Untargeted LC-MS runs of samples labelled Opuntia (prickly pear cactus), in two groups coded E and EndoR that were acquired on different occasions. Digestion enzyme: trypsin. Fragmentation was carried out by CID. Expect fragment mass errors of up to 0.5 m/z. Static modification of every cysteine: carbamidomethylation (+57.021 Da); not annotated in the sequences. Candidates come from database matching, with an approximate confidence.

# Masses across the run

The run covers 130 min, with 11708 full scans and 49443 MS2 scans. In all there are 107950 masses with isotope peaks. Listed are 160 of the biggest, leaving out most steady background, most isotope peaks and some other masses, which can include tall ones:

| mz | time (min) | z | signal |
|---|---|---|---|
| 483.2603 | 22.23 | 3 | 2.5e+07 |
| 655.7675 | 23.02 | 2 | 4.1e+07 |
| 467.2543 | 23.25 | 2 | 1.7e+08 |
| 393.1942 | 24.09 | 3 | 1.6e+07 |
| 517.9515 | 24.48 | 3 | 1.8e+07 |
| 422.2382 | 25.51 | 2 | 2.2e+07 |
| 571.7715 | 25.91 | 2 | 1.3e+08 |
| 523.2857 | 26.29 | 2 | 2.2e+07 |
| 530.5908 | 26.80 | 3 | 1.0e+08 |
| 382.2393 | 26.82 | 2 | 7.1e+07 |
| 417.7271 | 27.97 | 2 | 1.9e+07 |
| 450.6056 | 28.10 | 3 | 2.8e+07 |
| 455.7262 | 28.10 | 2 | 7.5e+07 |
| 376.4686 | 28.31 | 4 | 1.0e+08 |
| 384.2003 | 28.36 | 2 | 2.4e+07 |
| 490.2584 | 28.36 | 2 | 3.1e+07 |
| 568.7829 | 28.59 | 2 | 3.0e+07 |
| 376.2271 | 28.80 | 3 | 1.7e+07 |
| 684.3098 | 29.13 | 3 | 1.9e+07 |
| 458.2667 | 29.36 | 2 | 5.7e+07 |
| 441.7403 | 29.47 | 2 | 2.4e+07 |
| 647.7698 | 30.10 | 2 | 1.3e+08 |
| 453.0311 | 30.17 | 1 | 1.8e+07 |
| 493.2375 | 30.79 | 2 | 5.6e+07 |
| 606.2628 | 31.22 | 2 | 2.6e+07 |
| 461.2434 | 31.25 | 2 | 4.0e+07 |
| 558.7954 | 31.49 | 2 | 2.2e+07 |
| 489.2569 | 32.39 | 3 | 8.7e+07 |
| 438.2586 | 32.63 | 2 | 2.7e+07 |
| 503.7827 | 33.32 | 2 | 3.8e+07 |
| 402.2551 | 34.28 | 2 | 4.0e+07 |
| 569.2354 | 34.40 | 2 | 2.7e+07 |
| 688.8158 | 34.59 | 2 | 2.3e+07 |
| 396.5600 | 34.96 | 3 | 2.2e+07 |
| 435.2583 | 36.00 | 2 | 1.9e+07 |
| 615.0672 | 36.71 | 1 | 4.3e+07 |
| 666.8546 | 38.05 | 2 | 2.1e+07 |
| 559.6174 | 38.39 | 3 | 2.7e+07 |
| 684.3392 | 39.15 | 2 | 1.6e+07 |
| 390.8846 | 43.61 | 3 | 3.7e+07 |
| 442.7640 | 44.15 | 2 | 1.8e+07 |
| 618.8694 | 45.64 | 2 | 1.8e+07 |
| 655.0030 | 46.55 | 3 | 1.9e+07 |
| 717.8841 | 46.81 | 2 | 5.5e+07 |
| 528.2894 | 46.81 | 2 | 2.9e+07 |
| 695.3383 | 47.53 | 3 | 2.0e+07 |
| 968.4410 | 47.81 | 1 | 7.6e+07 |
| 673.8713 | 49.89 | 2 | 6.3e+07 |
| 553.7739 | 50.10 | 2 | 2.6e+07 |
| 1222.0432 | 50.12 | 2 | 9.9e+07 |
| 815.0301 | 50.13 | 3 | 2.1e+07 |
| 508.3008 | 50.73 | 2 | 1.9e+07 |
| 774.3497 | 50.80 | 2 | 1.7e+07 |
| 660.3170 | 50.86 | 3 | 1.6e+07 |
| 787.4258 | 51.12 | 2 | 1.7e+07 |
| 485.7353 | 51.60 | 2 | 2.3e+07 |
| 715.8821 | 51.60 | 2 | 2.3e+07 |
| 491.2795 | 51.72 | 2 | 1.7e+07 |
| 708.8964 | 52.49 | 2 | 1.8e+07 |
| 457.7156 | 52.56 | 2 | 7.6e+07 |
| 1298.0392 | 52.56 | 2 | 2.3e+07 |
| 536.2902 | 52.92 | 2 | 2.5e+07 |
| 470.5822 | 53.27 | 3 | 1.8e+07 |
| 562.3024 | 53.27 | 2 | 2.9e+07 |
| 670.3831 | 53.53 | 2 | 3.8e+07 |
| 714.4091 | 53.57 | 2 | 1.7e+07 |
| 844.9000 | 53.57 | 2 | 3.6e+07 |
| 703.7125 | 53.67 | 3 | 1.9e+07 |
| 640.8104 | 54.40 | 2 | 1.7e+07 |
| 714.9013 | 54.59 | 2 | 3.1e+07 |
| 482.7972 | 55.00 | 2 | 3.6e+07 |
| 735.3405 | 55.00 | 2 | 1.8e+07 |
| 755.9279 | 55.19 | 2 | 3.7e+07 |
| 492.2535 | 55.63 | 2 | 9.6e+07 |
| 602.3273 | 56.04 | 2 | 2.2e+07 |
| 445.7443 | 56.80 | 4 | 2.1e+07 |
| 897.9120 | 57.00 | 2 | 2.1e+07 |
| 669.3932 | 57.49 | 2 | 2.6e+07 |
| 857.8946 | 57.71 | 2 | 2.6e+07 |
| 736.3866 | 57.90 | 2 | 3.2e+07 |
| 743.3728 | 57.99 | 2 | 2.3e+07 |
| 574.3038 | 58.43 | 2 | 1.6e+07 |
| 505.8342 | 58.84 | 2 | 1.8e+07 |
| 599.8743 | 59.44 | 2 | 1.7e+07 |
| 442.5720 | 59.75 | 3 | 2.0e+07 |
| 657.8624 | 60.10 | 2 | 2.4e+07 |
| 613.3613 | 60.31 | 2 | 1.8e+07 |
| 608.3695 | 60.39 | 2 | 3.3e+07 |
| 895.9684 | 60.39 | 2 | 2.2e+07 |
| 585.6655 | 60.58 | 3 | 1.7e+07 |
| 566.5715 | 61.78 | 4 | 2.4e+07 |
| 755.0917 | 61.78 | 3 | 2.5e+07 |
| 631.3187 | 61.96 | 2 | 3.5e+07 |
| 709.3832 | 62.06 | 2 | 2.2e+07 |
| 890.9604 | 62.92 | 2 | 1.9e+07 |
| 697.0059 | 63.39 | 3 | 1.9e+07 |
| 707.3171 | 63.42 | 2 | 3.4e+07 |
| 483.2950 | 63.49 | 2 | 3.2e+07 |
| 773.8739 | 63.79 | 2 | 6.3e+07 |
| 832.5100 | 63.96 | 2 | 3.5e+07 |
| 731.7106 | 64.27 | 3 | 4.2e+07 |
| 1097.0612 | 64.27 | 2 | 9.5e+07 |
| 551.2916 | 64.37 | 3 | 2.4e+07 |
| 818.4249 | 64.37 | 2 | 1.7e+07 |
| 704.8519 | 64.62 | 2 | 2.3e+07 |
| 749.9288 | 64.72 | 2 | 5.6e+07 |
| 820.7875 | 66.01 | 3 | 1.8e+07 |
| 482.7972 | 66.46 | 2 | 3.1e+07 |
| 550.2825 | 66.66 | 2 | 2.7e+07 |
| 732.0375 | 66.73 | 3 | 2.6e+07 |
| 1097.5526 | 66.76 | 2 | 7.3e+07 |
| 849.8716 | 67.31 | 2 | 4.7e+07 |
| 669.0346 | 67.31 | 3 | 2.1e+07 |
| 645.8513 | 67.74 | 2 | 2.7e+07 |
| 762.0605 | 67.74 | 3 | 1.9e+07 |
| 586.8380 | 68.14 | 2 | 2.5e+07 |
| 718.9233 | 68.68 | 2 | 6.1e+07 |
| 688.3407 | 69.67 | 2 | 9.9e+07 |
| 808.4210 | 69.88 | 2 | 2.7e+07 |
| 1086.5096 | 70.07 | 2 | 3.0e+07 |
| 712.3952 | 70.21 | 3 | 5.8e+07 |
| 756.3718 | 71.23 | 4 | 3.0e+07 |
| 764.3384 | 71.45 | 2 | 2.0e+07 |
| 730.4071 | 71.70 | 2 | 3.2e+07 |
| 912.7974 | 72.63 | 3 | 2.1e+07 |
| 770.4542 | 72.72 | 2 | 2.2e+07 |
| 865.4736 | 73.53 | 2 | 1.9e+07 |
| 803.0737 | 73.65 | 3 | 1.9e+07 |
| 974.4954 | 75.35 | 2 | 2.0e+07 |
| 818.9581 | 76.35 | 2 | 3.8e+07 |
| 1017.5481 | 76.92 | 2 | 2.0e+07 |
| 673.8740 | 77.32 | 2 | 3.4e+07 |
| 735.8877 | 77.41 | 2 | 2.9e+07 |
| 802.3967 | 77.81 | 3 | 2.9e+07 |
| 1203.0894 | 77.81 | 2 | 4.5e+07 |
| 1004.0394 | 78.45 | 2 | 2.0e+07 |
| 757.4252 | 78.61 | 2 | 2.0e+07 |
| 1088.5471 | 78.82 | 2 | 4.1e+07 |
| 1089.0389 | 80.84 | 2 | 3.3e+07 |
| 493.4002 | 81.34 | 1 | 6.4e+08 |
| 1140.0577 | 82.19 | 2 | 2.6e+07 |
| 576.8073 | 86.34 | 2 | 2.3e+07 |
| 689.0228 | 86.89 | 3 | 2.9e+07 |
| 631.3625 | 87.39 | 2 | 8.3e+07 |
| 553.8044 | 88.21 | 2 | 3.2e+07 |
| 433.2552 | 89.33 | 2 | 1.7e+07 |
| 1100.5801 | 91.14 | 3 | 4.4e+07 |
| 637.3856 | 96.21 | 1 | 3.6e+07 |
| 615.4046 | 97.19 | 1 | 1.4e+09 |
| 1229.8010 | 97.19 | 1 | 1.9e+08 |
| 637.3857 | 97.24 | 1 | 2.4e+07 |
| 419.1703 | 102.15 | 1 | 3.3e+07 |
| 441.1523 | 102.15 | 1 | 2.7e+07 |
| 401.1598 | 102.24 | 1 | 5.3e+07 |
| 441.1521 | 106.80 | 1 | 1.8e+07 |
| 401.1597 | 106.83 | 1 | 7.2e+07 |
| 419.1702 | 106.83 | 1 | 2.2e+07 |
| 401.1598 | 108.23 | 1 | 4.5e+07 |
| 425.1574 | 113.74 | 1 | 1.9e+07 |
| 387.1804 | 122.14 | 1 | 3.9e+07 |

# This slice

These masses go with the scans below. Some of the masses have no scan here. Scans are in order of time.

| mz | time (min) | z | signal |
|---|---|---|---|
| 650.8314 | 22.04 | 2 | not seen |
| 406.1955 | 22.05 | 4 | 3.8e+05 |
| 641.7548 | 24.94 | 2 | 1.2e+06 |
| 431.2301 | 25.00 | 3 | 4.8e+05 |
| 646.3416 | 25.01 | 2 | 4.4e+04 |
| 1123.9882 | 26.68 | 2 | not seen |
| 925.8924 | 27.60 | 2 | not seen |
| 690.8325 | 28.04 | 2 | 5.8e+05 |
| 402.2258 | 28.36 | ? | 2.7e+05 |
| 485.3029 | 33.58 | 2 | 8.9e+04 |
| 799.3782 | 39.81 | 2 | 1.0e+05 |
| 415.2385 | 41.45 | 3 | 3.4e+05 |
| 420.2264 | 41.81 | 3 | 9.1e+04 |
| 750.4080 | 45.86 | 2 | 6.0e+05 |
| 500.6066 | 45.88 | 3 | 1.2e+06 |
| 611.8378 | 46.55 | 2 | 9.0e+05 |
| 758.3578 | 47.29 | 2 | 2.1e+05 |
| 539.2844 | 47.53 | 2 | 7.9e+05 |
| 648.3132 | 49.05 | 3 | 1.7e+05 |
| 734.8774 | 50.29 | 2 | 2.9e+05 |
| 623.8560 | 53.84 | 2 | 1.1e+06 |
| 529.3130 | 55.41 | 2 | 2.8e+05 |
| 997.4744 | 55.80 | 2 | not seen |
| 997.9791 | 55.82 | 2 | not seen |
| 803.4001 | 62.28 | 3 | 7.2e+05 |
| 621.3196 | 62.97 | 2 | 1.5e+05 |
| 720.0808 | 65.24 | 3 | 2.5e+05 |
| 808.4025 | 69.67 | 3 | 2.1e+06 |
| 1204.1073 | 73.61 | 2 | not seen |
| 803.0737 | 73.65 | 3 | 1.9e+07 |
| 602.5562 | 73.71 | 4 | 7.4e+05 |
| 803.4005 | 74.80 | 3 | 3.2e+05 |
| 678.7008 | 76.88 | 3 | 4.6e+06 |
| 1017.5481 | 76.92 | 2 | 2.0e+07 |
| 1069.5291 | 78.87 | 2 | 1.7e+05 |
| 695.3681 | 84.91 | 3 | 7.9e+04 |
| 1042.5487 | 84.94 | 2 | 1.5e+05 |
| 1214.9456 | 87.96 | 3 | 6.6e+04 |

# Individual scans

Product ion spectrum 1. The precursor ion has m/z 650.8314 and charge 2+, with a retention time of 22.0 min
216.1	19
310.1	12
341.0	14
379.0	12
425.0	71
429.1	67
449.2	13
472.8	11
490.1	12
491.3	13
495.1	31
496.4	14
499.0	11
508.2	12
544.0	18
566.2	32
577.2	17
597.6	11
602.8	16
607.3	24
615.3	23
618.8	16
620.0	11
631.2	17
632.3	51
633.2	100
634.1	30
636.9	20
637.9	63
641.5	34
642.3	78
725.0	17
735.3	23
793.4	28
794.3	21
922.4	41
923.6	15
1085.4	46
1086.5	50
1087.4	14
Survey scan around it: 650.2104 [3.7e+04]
Candidate sequences:
* SKYEQVAGQYK (prob. 99%)
Peak identities:
1085.4	y9
922.4	y8
641.5	precursor-18^2
566.2	y5
495.1	y4
793.4	y7
607.3	y10^2
735.3	b6
216.1	b2
491.3	b4-17
310.1	y2
490.1	b4-18
379.0	b3
508.2	b4

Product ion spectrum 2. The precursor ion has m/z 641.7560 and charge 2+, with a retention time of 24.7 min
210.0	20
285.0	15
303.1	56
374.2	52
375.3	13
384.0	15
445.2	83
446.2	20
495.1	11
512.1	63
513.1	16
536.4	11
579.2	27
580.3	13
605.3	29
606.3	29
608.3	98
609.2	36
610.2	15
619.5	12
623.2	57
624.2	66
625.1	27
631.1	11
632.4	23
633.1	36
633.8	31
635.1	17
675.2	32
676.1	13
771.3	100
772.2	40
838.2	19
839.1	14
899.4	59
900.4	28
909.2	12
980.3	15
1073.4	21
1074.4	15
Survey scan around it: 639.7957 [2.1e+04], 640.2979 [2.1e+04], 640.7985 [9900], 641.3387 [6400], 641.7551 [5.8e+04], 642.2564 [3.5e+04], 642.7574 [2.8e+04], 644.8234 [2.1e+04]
Candidate sequences: unknown

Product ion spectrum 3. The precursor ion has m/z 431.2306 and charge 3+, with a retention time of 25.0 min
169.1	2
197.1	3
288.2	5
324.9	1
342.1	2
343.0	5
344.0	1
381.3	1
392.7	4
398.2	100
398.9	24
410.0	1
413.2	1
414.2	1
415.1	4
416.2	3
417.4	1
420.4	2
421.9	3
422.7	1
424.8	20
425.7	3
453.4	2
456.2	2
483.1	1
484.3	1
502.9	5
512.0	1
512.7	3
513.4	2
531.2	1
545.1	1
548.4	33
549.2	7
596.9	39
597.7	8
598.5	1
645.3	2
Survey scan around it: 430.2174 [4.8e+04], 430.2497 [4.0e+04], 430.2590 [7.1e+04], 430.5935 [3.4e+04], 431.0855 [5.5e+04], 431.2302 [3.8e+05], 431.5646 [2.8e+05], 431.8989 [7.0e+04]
Candidate sequences:
* VPALEHNNEIR (prob. 99%)
Peak identities:
398.2	y10^3
596.9	y10^2
548.4	y9^2
288.2	y2
502.9	b9^2
197.1	b2
512.7	y8^2
169.1	a2

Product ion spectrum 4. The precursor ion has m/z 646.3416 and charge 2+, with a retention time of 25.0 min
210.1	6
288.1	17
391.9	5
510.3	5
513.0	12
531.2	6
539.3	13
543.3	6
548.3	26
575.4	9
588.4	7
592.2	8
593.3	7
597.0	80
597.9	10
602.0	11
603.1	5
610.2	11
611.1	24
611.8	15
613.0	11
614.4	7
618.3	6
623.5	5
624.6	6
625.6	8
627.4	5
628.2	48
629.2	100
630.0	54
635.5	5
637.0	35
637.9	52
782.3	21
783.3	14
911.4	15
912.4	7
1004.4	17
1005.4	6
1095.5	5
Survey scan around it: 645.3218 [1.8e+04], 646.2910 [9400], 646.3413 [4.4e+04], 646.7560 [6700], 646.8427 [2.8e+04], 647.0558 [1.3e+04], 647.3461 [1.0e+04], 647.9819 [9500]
The same neutral mass as scan 3, in a different charge state and at about the same time. The peaks in common include that scan's y2, y9^2 and y10^2.
Candidate sequences:
* VPALEHNNEIR (prob. 99%)
Peak identities:
629.2	b6-18
597.0	y10^2
628.2	y5-17
637.0	precursor-18^2
548.3	y9^2
782.3	y6
288.1	y2
1004.4	b9
911.4	y7
783.3	y6 isotope
539.3	y9-18^2
513.0	y8^2 or y4-18
912.4	y7 isotope
1005.4	b9 isotope
531.2	y4
1095.5	y9
391.9	y6^2
627.4	y5-18
510.3	b5

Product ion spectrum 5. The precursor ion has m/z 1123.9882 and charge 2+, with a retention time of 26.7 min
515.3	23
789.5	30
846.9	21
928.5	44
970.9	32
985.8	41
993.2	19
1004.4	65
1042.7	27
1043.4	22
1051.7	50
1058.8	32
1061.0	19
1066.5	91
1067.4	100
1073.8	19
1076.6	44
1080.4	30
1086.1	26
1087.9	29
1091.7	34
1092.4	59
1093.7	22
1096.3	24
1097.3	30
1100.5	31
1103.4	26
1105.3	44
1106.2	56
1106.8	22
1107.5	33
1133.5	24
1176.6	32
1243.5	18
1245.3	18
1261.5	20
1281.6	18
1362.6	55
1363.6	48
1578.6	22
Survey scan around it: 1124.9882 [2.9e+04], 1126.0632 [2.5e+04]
Candidate sequences:
* DFEYNSETQESQKQEQEK (prob. 99%)
Peak identities:
1066.5	y17^2
1004.4	y8
1362.6	y11
1363.6	y11 isotope
928.5	y15^2
1097.3	b9-17
789.5	y6
1133.5	y9
1096.3	b9-18
515.3	y4-18
1578.6	y13
846.9	y14^2
1261.5	y10
993.2	y16^2
1243.5	b10

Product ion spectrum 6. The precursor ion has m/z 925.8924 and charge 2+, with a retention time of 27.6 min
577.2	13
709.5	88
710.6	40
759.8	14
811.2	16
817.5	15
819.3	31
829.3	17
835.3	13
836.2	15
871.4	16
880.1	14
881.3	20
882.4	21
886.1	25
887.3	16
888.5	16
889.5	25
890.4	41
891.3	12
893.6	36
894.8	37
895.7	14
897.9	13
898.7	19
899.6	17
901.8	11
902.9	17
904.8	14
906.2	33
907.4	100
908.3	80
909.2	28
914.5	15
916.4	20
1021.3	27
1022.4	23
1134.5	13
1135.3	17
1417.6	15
Candidate sequences: unassigned

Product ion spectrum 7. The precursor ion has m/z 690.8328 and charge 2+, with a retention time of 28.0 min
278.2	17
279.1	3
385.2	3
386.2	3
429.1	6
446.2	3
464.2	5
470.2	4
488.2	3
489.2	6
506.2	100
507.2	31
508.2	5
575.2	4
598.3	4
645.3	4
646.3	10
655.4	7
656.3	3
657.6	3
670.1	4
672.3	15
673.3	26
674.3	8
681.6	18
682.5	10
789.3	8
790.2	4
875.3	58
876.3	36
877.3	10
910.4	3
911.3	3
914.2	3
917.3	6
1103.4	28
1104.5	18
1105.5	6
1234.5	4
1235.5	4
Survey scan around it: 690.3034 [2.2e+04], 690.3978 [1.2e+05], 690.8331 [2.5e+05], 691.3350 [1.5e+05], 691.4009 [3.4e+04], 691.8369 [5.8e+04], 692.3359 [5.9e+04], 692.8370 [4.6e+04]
Candidate sequences:
* RFSDPSVQADMK (prob. 90%)
Peak identities:
506.2	b4
875.3	y8
876.3	y8 isotope
507.2	b4 isotope
1103.4	b10
673.3	y6-18 or b6-17
1104.5	b10 isotope
681.6	precursor-18^2
278.2	y2
672.3	b6-18
789.3	b7
489.2	b4-17
429.1	y8-18^2
917.3	b8
464.2	y4
1234.5	b11
790.2	b7 isotope
1235.5	b11 isotope
446.2	y4-18
488.2	b4-18

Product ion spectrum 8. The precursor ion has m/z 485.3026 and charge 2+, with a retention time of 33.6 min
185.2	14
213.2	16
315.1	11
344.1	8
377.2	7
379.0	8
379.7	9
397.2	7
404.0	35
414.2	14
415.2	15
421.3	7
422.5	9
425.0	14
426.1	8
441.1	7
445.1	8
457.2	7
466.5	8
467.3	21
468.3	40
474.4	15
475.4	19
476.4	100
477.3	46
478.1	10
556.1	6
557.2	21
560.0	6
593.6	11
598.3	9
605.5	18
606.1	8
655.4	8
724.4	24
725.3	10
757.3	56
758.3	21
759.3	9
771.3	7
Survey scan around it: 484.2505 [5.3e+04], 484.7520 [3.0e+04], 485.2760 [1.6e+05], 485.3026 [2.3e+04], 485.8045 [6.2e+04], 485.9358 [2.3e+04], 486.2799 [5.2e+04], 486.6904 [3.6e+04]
Candidate sequences:
* IVTEIVPAK (prob. 90%)
Peak identities:
476.4	precursor-18^2
757.3	y7
758.3	y7 isotope
213.2	b2
185.2	a2
414.2	y4
315.1	y3
655.4	b6
379.0	y7^2
397.2	y4-17
556.1	b5

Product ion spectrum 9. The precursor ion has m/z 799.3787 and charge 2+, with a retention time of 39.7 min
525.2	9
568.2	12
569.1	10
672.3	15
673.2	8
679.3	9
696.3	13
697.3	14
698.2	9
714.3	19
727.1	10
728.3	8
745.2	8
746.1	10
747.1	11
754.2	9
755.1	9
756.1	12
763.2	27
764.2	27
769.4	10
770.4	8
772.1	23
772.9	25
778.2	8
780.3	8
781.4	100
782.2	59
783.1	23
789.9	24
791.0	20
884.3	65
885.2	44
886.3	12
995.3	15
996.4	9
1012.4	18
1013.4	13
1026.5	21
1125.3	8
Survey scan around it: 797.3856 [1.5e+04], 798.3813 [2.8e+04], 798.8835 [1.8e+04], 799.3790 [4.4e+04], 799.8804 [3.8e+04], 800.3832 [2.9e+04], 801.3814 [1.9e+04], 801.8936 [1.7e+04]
Candidate sequences:
* SPSNSIQPDFYTNK (prob. 90%)
Peak identities:
884.3	y7
885.2	y7 isotope
714.3	b7
1012.4	y8
672.3	y5
697.3	b7-17
696.3	b7-18
1013.4	y8 isotope
568.2	b6-18
769.4	y6-18
525.2	y4
673.2	y5 isotope
1125.3	y9

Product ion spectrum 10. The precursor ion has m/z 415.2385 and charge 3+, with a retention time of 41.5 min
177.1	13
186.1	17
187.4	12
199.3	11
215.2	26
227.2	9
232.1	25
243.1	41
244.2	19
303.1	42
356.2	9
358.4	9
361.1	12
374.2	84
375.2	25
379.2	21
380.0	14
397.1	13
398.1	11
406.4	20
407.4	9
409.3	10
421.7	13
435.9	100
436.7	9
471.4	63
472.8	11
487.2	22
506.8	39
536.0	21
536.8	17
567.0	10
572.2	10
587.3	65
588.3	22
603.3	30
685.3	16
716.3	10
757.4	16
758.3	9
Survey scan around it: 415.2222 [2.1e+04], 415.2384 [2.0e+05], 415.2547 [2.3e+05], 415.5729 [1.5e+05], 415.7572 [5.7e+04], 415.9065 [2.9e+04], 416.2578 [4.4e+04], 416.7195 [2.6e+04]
Candidate sequences: no confident match

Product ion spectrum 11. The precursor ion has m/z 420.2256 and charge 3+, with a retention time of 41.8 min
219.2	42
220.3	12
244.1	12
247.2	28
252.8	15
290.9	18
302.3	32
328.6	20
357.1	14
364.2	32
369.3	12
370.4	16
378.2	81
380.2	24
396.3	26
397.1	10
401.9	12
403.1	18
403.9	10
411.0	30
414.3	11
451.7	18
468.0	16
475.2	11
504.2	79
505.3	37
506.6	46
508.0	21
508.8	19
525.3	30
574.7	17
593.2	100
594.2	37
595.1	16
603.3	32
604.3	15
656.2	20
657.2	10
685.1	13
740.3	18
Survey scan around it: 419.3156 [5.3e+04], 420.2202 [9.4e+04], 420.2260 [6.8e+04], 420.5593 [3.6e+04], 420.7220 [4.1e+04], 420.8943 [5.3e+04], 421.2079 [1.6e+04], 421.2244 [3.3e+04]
Candidate sequences:
* SHSGVGMVFLPK (prob. 99%)
Peak identities:
378.2	b8^2
504.2	y4
302.3	y5^2
603.3	y5
525.3	b6
396.3	y7^2
328.6	b7^2
656.2	b7
451.7	b9^2
468.0	b5
604.3	y5 isotope
252.8	y4^2
357.1	y3
369.3	b8-18^2 or b4
244.1	y2
414.3	precursor-18^3
657.2	b7 isotope

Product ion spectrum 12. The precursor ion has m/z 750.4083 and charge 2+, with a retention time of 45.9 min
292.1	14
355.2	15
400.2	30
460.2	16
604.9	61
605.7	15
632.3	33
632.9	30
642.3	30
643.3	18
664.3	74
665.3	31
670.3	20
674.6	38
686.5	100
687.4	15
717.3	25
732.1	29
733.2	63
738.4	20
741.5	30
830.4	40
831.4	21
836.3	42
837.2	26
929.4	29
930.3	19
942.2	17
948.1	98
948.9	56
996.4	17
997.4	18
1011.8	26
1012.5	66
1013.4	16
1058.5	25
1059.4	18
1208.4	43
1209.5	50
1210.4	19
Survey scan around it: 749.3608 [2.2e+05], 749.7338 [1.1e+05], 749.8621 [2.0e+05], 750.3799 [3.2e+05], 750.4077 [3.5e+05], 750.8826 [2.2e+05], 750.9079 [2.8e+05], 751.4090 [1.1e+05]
Candidate sequences:
* KAEIEVLQEAVDR (prob. 99%)
Peak identities:
686.5	y12^2
830.4	y7
741.5	precursor-18^2
929.4	y8
1058.5	y9
717.3	y6
831.4	y7 isotope
670.3	b6
930.3	y8 isotope
1059.4	y9 isotope
460.2	y4

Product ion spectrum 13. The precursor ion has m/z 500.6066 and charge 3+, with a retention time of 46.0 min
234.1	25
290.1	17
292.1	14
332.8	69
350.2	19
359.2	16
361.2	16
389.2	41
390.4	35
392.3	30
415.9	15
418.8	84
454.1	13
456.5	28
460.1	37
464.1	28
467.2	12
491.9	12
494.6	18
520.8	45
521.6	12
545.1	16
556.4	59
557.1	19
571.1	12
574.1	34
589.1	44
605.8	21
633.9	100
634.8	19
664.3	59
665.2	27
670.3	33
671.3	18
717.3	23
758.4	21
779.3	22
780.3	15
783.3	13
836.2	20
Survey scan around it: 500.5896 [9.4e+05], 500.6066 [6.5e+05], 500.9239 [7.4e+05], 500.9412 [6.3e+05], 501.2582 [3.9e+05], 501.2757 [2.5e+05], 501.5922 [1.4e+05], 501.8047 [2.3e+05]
Same neutral mass as scan 12, at another charge and at about the same time. Shared peaks include scan 12's b6, y4 and y6.
Candidate sequences:
* KAEIEVLQEAVDR (prob. 99%)
Peak identities:
556.4	b10^2
520.8	b9^2
589.1	y5
389.2	y3
460.1	y4
670.3	b6
392.3	b7^2
456.5	b8^2 or y8-18^2
717.3	y6
605.8	b11^2
350.2	y6-18^2
671.3	b6 isotope
494.6	precursor-18^3
290.1	y2
359.2	y6^2
415.9	y7^2
783.3	b7
571.1	b5 or y5-18

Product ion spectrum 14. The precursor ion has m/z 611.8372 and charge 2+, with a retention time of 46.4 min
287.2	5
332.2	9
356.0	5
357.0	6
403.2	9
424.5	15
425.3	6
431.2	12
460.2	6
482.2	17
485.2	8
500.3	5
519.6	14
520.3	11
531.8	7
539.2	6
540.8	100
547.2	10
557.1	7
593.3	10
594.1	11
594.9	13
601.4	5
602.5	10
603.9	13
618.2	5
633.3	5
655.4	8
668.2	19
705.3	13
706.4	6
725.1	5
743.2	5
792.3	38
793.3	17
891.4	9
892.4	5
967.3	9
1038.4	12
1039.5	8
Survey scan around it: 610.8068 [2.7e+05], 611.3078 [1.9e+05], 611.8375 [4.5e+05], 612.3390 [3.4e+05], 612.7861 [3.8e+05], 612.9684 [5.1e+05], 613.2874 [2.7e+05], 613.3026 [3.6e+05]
Candidate sequences:
* IAFVSSASALEK (prob. 99%)
Peak identities:
792.3	y8
793.3	y8 isotope
519.6	y10^2
705.3	y7
431.2	b4
1038.4	y10
547.2	y5
891.4	y9
403.2	a4
332.2	b3
1039.5	y10 isotope
706.4	y7 isotope
460.2	y4
601.4	y6-17
618.2	y6
500.3	b5-18
892.4	y9 isotope

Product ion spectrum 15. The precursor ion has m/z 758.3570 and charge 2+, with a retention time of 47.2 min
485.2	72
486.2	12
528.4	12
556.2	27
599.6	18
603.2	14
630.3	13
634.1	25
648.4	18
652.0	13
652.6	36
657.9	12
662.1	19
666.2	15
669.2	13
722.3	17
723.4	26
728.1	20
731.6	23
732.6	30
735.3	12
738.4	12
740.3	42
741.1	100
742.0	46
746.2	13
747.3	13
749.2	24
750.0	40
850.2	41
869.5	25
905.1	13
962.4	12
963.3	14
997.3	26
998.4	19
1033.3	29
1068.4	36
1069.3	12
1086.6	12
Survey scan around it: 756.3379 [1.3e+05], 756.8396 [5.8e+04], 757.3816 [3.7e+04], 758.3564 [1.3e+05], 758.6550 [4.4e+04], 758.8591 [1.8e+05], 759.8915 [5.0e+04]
Candidate sequences:
* GSGFVAFSTAEEASR (prob. 90%)
Peak identities:
850.2	y8
1068.4	y10
997.3	y9
749.2	precursor-18^2
998.4	y9 isotope
662.1	y6
666.2	b7
1069.3	y10 isotope
735.3	b8-18
657.9	y12^2

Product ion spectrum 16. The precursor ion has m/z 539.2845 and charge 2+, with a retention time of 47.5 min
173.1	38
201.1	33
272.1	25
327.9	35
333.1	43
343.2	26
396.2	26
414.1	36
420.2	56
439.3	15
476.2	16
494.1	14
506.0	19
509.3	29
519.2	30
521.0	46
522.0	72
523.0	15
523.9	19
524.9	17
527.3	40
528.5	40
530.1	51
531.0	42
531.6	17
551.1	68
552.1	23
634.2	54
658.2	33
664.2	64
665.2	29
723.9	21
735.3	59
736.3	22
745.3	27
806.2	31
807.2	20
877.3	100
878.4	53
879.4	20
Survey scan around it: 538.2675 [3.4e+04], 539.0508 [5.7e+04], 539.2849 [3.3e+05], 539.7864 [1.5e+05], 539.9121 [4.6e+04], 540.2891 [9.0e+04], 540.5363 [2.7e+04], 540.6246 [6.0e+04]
Candidate sequences:
* SLAAALMSDAK (prob. 99%)
Peak identities:
877.3	y9
551.1	y5
664.2	y6
735.3	y7
420.2	y4
878.4	y9 isotope
530.1	precursor-18^2
333.1	y3
527.3	b6
173.1	a2
414.1	b5
201.1	b2
658.2	b7
806.2	y8
665.2	y6 isotope
509.3	b6-18
745.3	b8
343.2	b4
396.2	b5-18
272.1	b3
552.1	y5 isotope
736.3	y7 isotope
807.2	y8 isotope
439.3	y9^2

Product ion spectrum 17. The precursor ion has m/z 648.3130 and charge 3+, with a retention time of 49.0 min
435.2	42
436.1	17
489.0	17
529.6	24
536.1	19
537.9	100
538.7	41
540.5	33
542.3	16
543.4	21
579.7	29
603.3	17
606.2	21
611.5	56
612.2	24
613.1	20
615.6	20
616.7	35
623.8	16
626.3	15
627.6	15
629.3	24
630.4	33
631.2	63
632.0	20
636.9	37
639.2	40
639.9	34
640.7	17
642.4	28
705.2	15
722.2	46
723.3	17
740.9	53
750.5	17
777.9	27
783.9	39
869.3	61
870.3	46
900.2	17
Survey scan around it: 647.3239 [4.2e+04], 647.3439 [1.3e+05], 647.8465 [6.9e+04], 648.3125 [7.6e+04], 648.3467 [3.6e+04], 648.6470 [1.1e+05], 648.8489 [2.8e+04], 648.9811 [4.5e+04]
Candidate sequences:
* QGRPVCYNVFGEFQNK (prob. 90%)
Peak identities:
537.9	b9^2
869.3	y7
611.5	b10^2
722.2	y6
435.2	y7^2
642.4	precursor-18^3
777.9	b13^2
536.1	y4
723.3	y6 isotope
705.2	y6-17

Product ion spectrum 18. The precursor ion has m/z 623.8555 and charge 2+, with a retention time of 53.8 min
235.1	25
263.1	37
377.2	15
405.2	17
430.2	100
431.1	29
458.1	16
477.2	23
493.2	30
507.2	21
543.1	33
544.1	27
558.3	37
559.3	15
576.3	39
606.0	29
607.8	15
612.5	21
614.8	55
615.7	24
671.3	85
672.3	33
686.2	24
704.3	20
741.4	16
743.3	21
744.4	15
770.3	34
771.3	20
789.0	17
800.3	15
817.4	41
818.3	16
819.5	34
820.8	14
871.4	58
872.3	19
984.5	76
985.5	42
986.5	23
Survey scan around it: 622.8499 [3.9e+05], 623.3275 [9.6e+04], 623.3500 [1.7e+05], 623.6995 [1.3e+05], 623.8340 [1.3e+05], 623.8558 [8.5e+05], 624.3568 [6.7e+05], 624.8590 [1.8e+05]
Candidate sequences:
* VYLTVQLPDAK (prob. 99%)
Peak identities:
430.2	y4
671.3	y6
984.5	y9
871.4	y8
614.8	precursor-18^2
985.5	y9 isotope
817.4	b7
576.3	b5
558.3	b5-18
263.1	b2
770.3	y7
543.1	y5
672.3	y6 isotope
493.2	y9^2
431.1	y4 isotope
235.1	a2
477.2	b4
704.3	b6
771.3	y7 isotope
872.3	y8 isotope
818.3	b7 isotope
559.3	b5-18 isotope
800.3	b7-17

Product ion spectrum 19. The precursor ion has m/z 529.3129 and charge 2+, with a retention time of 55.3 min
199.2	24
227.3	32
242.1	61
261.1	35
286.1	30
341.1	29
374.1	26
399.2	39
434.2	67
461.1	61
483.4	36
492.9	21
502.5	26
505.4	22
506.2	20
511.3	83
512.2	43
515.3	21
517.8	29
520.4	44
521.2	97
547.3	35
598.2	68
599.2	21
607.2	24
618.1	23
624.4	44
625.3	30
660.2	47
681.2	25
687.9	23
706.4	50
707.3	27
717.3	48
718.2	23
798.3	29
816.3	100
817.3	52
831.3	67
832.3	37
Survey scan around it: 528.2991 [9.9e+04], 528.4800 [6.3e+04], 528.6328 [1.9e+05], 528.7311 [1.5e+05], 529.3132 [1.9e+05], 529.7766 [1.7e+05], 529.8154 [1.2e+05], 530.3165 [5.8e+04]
Candidate sequences:
* LQVGLLGMAR (prob. 99%)
Peak identities:
816.3	y8
511.3	b5
434.2	y4
242.1	b2
817.3	y8 isotope
717.3	y7
660.2	y6
624.4	b6
520.4	precursor-18^2
547.3	y5
341.1	b3
718.2	y7 isotope

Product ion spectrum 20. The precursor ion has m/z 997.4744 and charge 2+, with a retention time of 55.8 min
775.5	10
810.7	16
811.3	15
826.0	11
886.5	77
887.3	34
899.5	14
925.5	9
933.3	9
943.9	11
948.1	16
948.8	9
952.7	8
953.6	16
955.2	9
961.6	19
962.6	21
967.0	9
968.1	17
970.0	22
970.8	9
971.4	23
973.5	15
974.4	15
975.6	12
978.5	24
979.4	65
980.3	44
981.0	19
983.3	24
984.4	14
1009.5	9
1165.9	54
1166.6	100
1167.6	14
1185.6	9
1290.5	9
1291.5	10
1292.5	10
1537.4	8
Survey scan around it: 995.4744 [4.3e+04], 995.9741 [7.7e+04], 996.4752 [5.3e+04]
Candidate sequences:
* VPFISDDLELECEGKDK (prob. 90%)
Peak identities:
887.3	b8
978.5	y8
948.1	y16^2
899.5	y15^2
826.0	y14^2
1537.4	y13

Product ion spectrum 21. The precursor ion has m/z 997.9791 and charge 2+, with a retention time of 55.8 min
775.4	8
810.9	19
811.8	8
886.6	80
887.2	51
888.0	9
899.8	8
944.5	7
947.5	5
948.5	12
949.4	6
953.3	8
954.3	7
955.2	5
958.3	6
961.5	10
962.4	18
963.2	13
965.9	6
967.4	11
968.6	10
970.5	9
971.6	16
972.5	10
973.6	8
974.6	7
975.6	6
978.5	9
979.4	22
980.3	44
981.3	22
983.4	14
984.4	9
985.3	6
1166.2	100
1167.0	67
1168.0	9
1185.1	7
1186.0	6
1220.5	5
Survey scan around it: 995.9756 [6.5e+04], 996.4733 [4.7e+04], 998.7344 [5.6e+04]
Candidate sequences:
* VPFISDDLELECEGKDK picked at isotope +1 (prob. 55%)
Peak identities:
887.2	b8
961.5	y8-17
978.5	y8
1220.5	y10

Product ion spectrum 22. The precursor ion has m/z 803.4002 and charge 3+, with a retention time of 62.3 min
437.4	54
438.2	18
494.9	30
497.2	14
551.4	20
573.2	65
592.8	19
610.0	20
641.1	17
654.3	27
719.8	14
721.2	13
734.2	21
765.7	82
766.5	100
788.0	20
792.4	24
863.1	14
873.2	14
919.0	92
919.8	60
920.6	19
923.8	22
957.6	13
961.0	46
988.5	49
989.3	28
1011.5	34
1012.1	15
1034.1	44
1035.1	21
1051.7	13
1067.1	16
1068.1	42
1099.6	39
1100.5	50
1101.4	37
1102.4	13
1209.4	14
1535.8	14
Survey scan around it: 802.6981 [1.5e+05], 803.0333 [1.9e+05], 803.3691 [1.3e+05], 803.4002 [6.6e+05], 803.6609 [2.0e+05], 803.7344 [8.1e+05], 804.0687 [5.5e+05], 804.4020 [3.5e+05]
Candidate sequences:
* LPMFGCTDASQVLN(deam)ELQEVKK (prob. 75%)
* LPMFGCTDASQVLNELQ(deam)EVKK (prob. 10%)
Peak identities for the leading candidate:
765.7	y20^3
437.4	y7^2
988.5	y8
961.0	y17^2
1034.1	y18^2
1099.6	y19^2
494.9	y8^2
989.3	y8 isotope
654.3	b12^2
792.4	y14-18^2
551.4	y9^2
641.1	y17^3
497.2	b9^2
1535.8	b14

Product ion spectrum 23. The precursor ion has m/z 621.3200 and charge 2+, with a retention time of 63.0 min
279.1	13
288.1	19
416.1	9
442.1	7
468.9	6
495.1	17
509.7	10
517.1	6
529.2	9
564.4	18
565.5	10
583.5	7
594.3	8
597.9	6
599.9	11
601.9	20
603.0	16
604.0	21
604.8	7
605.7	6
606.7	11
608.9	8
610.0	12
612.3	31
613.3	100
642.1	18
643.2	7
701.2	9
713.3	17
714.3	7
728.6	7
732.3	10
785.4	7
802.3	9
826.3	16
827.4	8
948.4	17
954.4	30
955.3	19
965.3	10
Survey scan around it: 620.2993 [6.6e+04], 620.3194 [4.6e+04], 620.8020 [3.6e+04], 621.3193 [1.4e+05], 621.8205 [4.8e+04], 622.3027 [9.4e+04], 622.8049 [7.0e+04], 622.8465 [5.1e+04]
Candidate sequences:
* TWQIAFGSGFK (prob. 99%)
Peak identities:
612.3	precursor-18^2
954.4	y9
288.1	b2
955.3	y9 isotope
642.1	y6
948.4	b9
713.3	y7
495.1	y5
826.3	y8
529.2	b4
416.1	b3
827.4	y8 isotope
643.2	y6 isotope
714.3	y7 isotope

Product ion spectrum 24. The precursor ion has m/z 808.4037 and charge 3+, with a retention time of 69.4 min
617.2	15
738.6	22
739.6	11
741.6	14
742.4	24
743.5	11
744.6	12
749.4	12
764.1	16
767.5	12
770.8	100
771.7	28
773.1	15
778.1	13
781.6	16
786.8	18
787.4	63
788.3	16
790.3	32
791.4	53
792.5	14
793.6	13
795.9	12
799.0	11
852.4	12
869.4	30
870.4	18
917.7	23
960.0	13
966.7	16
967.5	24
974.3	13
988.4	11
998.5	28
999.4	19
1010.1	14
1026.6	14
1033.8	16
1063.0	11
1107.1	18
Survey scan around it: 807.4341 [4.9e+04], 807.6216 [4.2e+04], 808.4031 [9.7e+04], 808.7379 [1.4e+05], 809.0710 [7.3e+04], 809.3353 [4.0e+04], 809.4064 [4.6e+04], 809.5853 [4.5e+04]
Candidate sequences:
* LPM(ox)FGCTDASQVLNELQEVKK (prob. 90%)
Peak identities:
770.8	y20^3
1107.1	y19^2
1033.8	y18^2
960.0	y17^2
744.6	y6

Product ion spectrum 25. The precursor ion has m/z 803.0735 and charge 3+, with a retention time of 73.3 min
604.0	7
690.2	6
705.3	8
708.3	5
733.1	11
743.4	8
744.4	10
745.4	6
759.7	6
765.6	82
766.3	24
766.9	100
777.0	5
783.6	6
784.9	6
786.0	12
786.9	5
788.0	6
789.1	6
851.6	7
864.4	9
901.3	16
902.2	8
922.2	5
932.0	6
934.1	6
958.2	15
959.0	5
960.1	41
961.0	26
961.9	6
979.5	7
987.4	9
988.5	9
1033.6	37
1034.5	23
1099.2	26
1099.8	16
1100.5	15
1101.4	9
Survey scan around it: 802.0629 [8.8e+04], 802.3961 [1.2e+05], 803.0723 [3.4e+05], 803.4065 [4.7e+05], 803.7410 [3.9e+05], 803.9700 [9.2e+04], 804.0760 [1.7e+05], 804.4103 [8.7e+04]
Compared with scan 24, the neutral mass is about 15.99 Da lighter. Shared peaks include that scan's y6, y17^2 and y18^2. Shifted by that mass, divided by the ion's charge: that scan's y19^2 to 1099.2, y20^3 to 765.6.
Candidate sequences:
* LPMFGCTDASQVLNELQEVKK (prob. 90%)
Peak identities:
765.6	y20^3
960.1	y17^2
1033.6	y18^2
1099.2	y19^2
1100.5	y9
733.1	y19^3
744.4	y6
987.4	y8
1101.4	y9 isotope
743.4	y13^2
851.6	y15^2
745.4	y6 isotope
922.2	b8

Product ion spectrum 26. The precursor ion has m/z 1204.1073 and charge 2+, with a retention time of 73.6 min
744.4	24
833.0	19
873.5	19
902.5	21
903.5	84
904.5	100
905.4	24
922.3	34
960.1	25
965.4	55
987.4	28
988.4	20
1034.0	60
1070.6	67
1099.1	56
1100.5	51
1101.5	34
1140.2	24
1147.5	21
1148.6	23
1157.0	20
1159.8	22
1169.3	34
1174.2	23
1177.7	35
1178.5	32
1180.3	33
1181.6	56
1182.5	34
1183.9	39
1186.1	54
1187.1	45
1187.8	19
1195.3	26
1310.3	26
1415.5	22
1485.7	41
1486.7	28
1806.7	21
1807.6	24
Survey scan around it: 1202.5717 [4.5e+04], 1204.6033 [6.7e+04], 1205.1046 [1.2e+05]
The same neutral mass as scan 25, in a different charge state and at about the same time. Recurring here: scan 25's b8, y6, y8, y9, y17^2, y18^2 and y19^2.
Candidate sequences:
* LPMFGCTDASQVLNELQEVKK (prob. 90%)
Peak identities:
1034.0	y18^2
1099.1	y19^2
1100.5	y9
1485.7	y13
1101.5	y9 isotope
922.3	b8
1486.7	y13 isotope
987.4	y8
1195.3	precursor-18^2
960.1	y17^2
744.4	y6
1147.5	y20^2
988.4	y8 isotope
873.5	y7

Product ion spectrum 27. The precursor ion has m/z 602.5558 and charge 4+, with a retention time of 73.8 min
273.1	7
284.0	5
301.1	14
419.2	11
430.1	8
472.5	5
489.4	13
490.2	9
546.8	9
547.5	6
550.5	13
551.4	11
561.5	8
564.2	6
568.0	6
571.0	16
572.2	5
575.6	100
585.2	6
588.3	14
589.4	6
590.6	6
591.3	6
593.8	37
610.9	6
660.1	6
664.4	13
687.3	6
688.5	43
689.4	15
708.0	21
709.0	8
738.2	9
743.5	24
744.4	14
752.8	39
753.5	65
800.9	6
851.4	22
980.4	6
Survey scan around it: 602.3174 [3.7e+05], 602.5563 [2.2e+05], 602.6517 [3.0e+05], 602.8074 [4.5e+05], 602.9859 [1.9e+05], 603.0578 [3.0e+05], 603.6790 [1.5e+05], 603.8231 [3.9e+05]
Candidate sequences:
* LPMFGCTDASQVLNELQEVKK (prob. 99%)
Peak identities:
743.5	y13^2
851.4	y15^2
708.0	y12^2
664.4	y11^2
489.4	b4
800.9	y14^2

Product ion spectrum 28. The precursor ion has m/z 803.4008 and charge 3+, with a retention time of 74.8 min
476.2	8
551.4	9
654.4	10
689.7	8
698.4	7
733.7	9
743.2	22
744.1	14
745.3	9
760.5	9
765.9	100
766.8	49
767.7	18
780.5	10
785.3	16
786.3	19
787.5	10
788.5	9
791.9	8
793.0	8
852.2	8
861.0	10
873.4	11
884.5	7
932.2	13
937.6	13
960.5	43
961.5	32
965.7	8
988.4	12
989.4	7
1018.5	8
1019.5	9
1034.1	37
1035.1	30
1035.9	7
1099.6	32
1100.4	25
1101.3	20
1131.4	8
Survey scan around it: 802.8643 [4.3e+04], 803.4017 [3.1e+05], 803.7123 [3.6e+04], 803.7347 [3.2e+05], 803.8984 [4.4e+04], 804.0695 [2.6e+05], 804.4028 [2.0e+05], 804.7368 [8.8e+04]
Candidate sequences:
* LPMFGCTDASQVLNELQ(deam)EVKK (prob. 50%)
* LPMFGCTDASQVLN(deam)ELQEVKK (prob. 45%)
Peak identities for the leading candidate:
765.9	y20^3
960.5	y17^2
1034.1	y18^2
1099.6	y19^2
932.2	y16^2
988.4	y8
654.4	b12^2
551.4	y9^2
689.7	y18^3
1131.4	b20^2
852.2	y15^2
989.4	y8 isotope

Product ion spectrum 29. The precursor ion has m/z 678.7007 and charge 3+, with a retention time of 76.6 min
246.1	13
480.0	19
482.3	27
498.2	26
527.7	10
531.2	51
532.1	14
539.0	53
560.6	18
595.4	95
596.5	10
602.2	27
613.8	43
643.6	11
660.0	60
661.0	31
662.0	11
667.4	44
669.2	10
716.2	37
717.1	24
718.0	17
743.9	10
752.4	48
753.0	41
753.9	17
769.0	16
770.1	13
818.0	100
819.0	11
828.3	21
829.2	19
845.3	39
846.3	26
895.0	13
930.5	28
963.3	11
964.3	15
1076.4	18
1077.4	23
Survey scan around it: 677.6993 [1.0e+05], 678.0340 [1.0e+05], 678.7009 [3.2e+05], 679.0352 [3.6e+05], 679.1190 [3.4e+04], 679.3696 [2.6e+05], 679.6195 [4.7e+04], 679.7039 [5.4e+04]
Candidate sequences:
* IGPTEPSPLAILENAN(deam)GLAR (prob. 85%)
Peak identities:
595.4	b12^2
660.0	b13^2
539.0	b11^2
531.2	y5
752.4	b15^2
845.3	y8
716.2	y7
930.5	b19^2
482.3	b10^2
602.2	y6
498.2	b5
846.3	y8 isotope
828.3	y8-17
1076.4	b11
769.0	y15^2
532.1	y5 isotope
895.0	b18^2
246.1	y2
963.3	b10

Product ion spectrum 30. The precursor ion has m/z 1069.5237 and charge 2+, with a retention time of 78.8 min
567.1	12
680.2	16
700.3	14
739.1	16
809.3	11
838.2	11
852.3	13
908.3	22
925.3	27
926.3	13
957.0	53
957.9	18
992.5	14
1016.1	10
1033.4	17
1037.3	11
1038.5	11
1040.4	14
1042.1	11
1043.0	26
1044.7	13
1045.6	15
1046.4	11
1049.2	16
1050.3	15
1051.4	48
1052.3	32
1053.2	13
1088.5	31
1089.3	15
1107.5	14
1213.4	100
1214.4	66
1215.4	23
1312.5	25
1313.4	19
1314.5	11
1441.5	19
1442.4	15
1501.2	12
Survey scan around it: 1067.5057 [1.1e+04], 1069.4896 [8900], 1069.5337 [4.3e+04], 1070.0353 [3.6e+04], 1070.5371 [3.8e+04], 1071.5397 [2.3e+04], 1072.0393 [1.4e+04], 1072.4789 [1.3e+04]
Candidate sequences:
* GPAPFNLEVPTYSFLEDNK (prob. 90%)
Peak identities:
1213.4	y10
1214.4	y10 isotope
957.0	y16^2
925.3	b9
1312.5	y11
908.3	b9-17 or y15^2
1441.5	y12
1313.4	y11 isotope
680.2	b7-17
1442.4	y12 isotope
992.5	y17^2
926.3	b9 isotope
852.3	y7
567.1	b6-17
809.3	b8-17

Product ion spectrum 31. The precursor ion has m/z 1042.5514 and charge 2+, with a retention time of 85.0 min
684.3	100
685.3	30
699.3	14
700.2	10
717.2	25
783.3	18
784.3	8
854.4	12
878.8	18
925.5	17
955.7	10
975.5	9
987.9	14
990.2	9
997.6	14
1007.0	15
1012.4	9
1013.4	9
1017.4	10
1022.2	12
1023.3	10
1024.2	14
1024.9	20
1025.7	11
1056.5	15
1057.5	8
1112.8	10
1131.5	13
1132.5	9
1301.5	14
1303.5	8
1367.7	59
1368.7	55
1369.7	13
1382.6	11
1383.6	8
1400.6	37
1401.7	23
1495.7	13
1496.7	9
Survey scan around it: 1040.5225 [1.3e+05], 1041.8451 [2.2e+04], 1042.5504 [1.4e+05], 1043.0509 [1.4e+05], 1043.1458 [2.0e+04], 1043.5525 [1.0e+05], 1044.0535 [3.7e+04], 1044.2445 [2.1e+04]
Candidate sequences:
* GDATMLQPTLMAAVPAILDR (prob. 90%)
Peak identities:
684.3	y6
1367.7	y13
1368.7	y13 isotope
1400.6	b14
685.3	y6 isotope
717.2	b7
1401.7	b14 isotope
783.3	y7
925.5	y9
1056.5	y10
1301.5	b13
699.3	b7-18
1495.7	y14
854.4	y8
1382.6	b14-18
1496.7	y14 isotope
1057.5	y10 isotope
1383.6	b14-18 isotope
784.3	y7 isotope

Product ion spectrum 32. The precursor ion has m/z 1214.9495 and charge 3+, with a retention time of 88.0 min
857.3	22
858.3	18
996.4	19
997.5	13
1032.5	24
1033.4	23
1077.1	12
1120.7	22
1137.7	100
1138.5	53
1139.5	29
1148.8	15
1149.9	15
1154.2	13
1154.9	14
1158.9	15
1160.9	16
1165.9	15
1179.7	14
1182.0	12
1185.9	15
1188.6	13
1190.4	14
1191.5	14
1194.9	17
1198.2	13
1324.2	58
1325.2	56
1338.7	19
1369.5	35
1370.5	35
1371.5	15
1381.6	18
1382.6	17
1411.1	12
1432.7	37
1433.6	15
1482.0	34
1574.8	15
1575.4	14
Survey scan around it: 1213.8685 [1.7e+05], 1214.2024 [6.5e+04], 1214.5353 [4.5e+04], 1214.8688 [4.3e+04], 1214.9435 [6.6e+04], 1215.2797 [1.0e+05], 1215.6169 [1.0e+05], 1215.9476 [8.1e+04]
Candidate sequences: unknown

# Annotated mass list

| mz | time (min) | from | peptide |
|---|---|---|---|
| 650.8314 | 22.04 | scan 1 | SKYEQVAGQYK |
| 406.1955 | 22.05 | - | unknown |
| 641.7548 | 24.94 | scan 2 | unknown |
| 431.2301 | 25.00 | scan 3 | VPALEHNNEIR |
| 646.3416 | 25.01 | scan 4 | VPALEHNNEIR |
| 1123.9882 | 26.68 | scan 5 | DFEYNSETQESQKQEQEK |
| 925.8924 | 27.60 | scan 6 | unknown |
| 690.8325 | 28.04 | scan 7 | RFSDPSVQADMK |
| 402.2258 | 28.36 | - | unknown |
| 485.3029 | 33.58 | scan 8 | IVTEIVPAK |
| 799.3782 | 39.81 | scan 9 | SPSNSIQPDFYTNK |
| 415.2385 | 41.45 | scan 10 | unknown |
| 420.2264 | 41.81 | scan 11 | SHSGVGMVFLPK |
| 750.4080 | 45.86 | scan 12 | KAEIEVLQEAVDR |
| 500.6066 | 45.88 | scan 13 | KAEIEVLQEAVDR |
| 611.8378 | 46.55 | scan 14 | IAFVSSASALEK |
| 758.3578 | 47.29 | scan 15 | GSGFVAFSTAEEASR |
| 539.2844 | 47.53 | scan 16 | SLAAALMSDAK |
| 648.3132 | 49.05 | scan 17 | QGRPVCYNVFGEFQNK |
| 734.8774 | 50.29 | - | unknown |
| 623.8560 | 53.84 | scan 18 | VYLTVQLPDAK |
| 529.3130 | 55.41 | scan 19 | LQVGLLGMAR |
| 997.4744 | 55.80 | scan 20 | VPFISDDLELECEGKDK |
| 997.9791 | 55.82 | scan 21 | VPFISDDLELECEGKDK picked at isotope +1 (uncertain) |
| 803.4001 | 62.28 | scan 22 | LPMFGCTDASQVLN(deam)ELQEVKK (site uncertain) |
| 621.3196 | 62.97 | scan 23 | TWQIAFGSGFK |
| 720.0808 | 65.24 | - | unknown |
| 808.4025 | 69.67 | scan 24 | LPM(ox)FGCTDASQVLNELQEVKK |
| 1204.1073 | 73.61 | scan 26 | LPMFGCTDASQVLNELQEVKK |
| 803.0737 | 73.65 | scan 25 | LPMFGCTDASQVLNELQEVKK |
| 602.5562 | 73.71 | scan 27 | LPMFGCTDASQVLNELQEVKK |
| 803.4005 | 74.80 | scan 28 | LPMFGCTDASQVLNELQ(deam)EVKK (site uncertain) |
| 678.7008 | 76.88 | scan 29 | IGPTEPSPLAILENAN(deam)GLAR |
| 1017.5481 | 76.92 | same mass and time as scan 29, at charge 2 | IGPTEPSPLAILENAN(deam)GLAR |
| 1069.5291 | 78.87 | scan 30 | GPAPFNLEVPTYSFLEDNK |
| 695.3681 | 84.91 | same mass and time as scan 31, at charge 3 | GDATMLQPTLMAAVPAILDR |
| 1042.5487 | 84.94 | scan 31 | GDATMLQPTLMAAVPAILDR |
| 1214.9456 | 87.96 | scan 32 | unknown |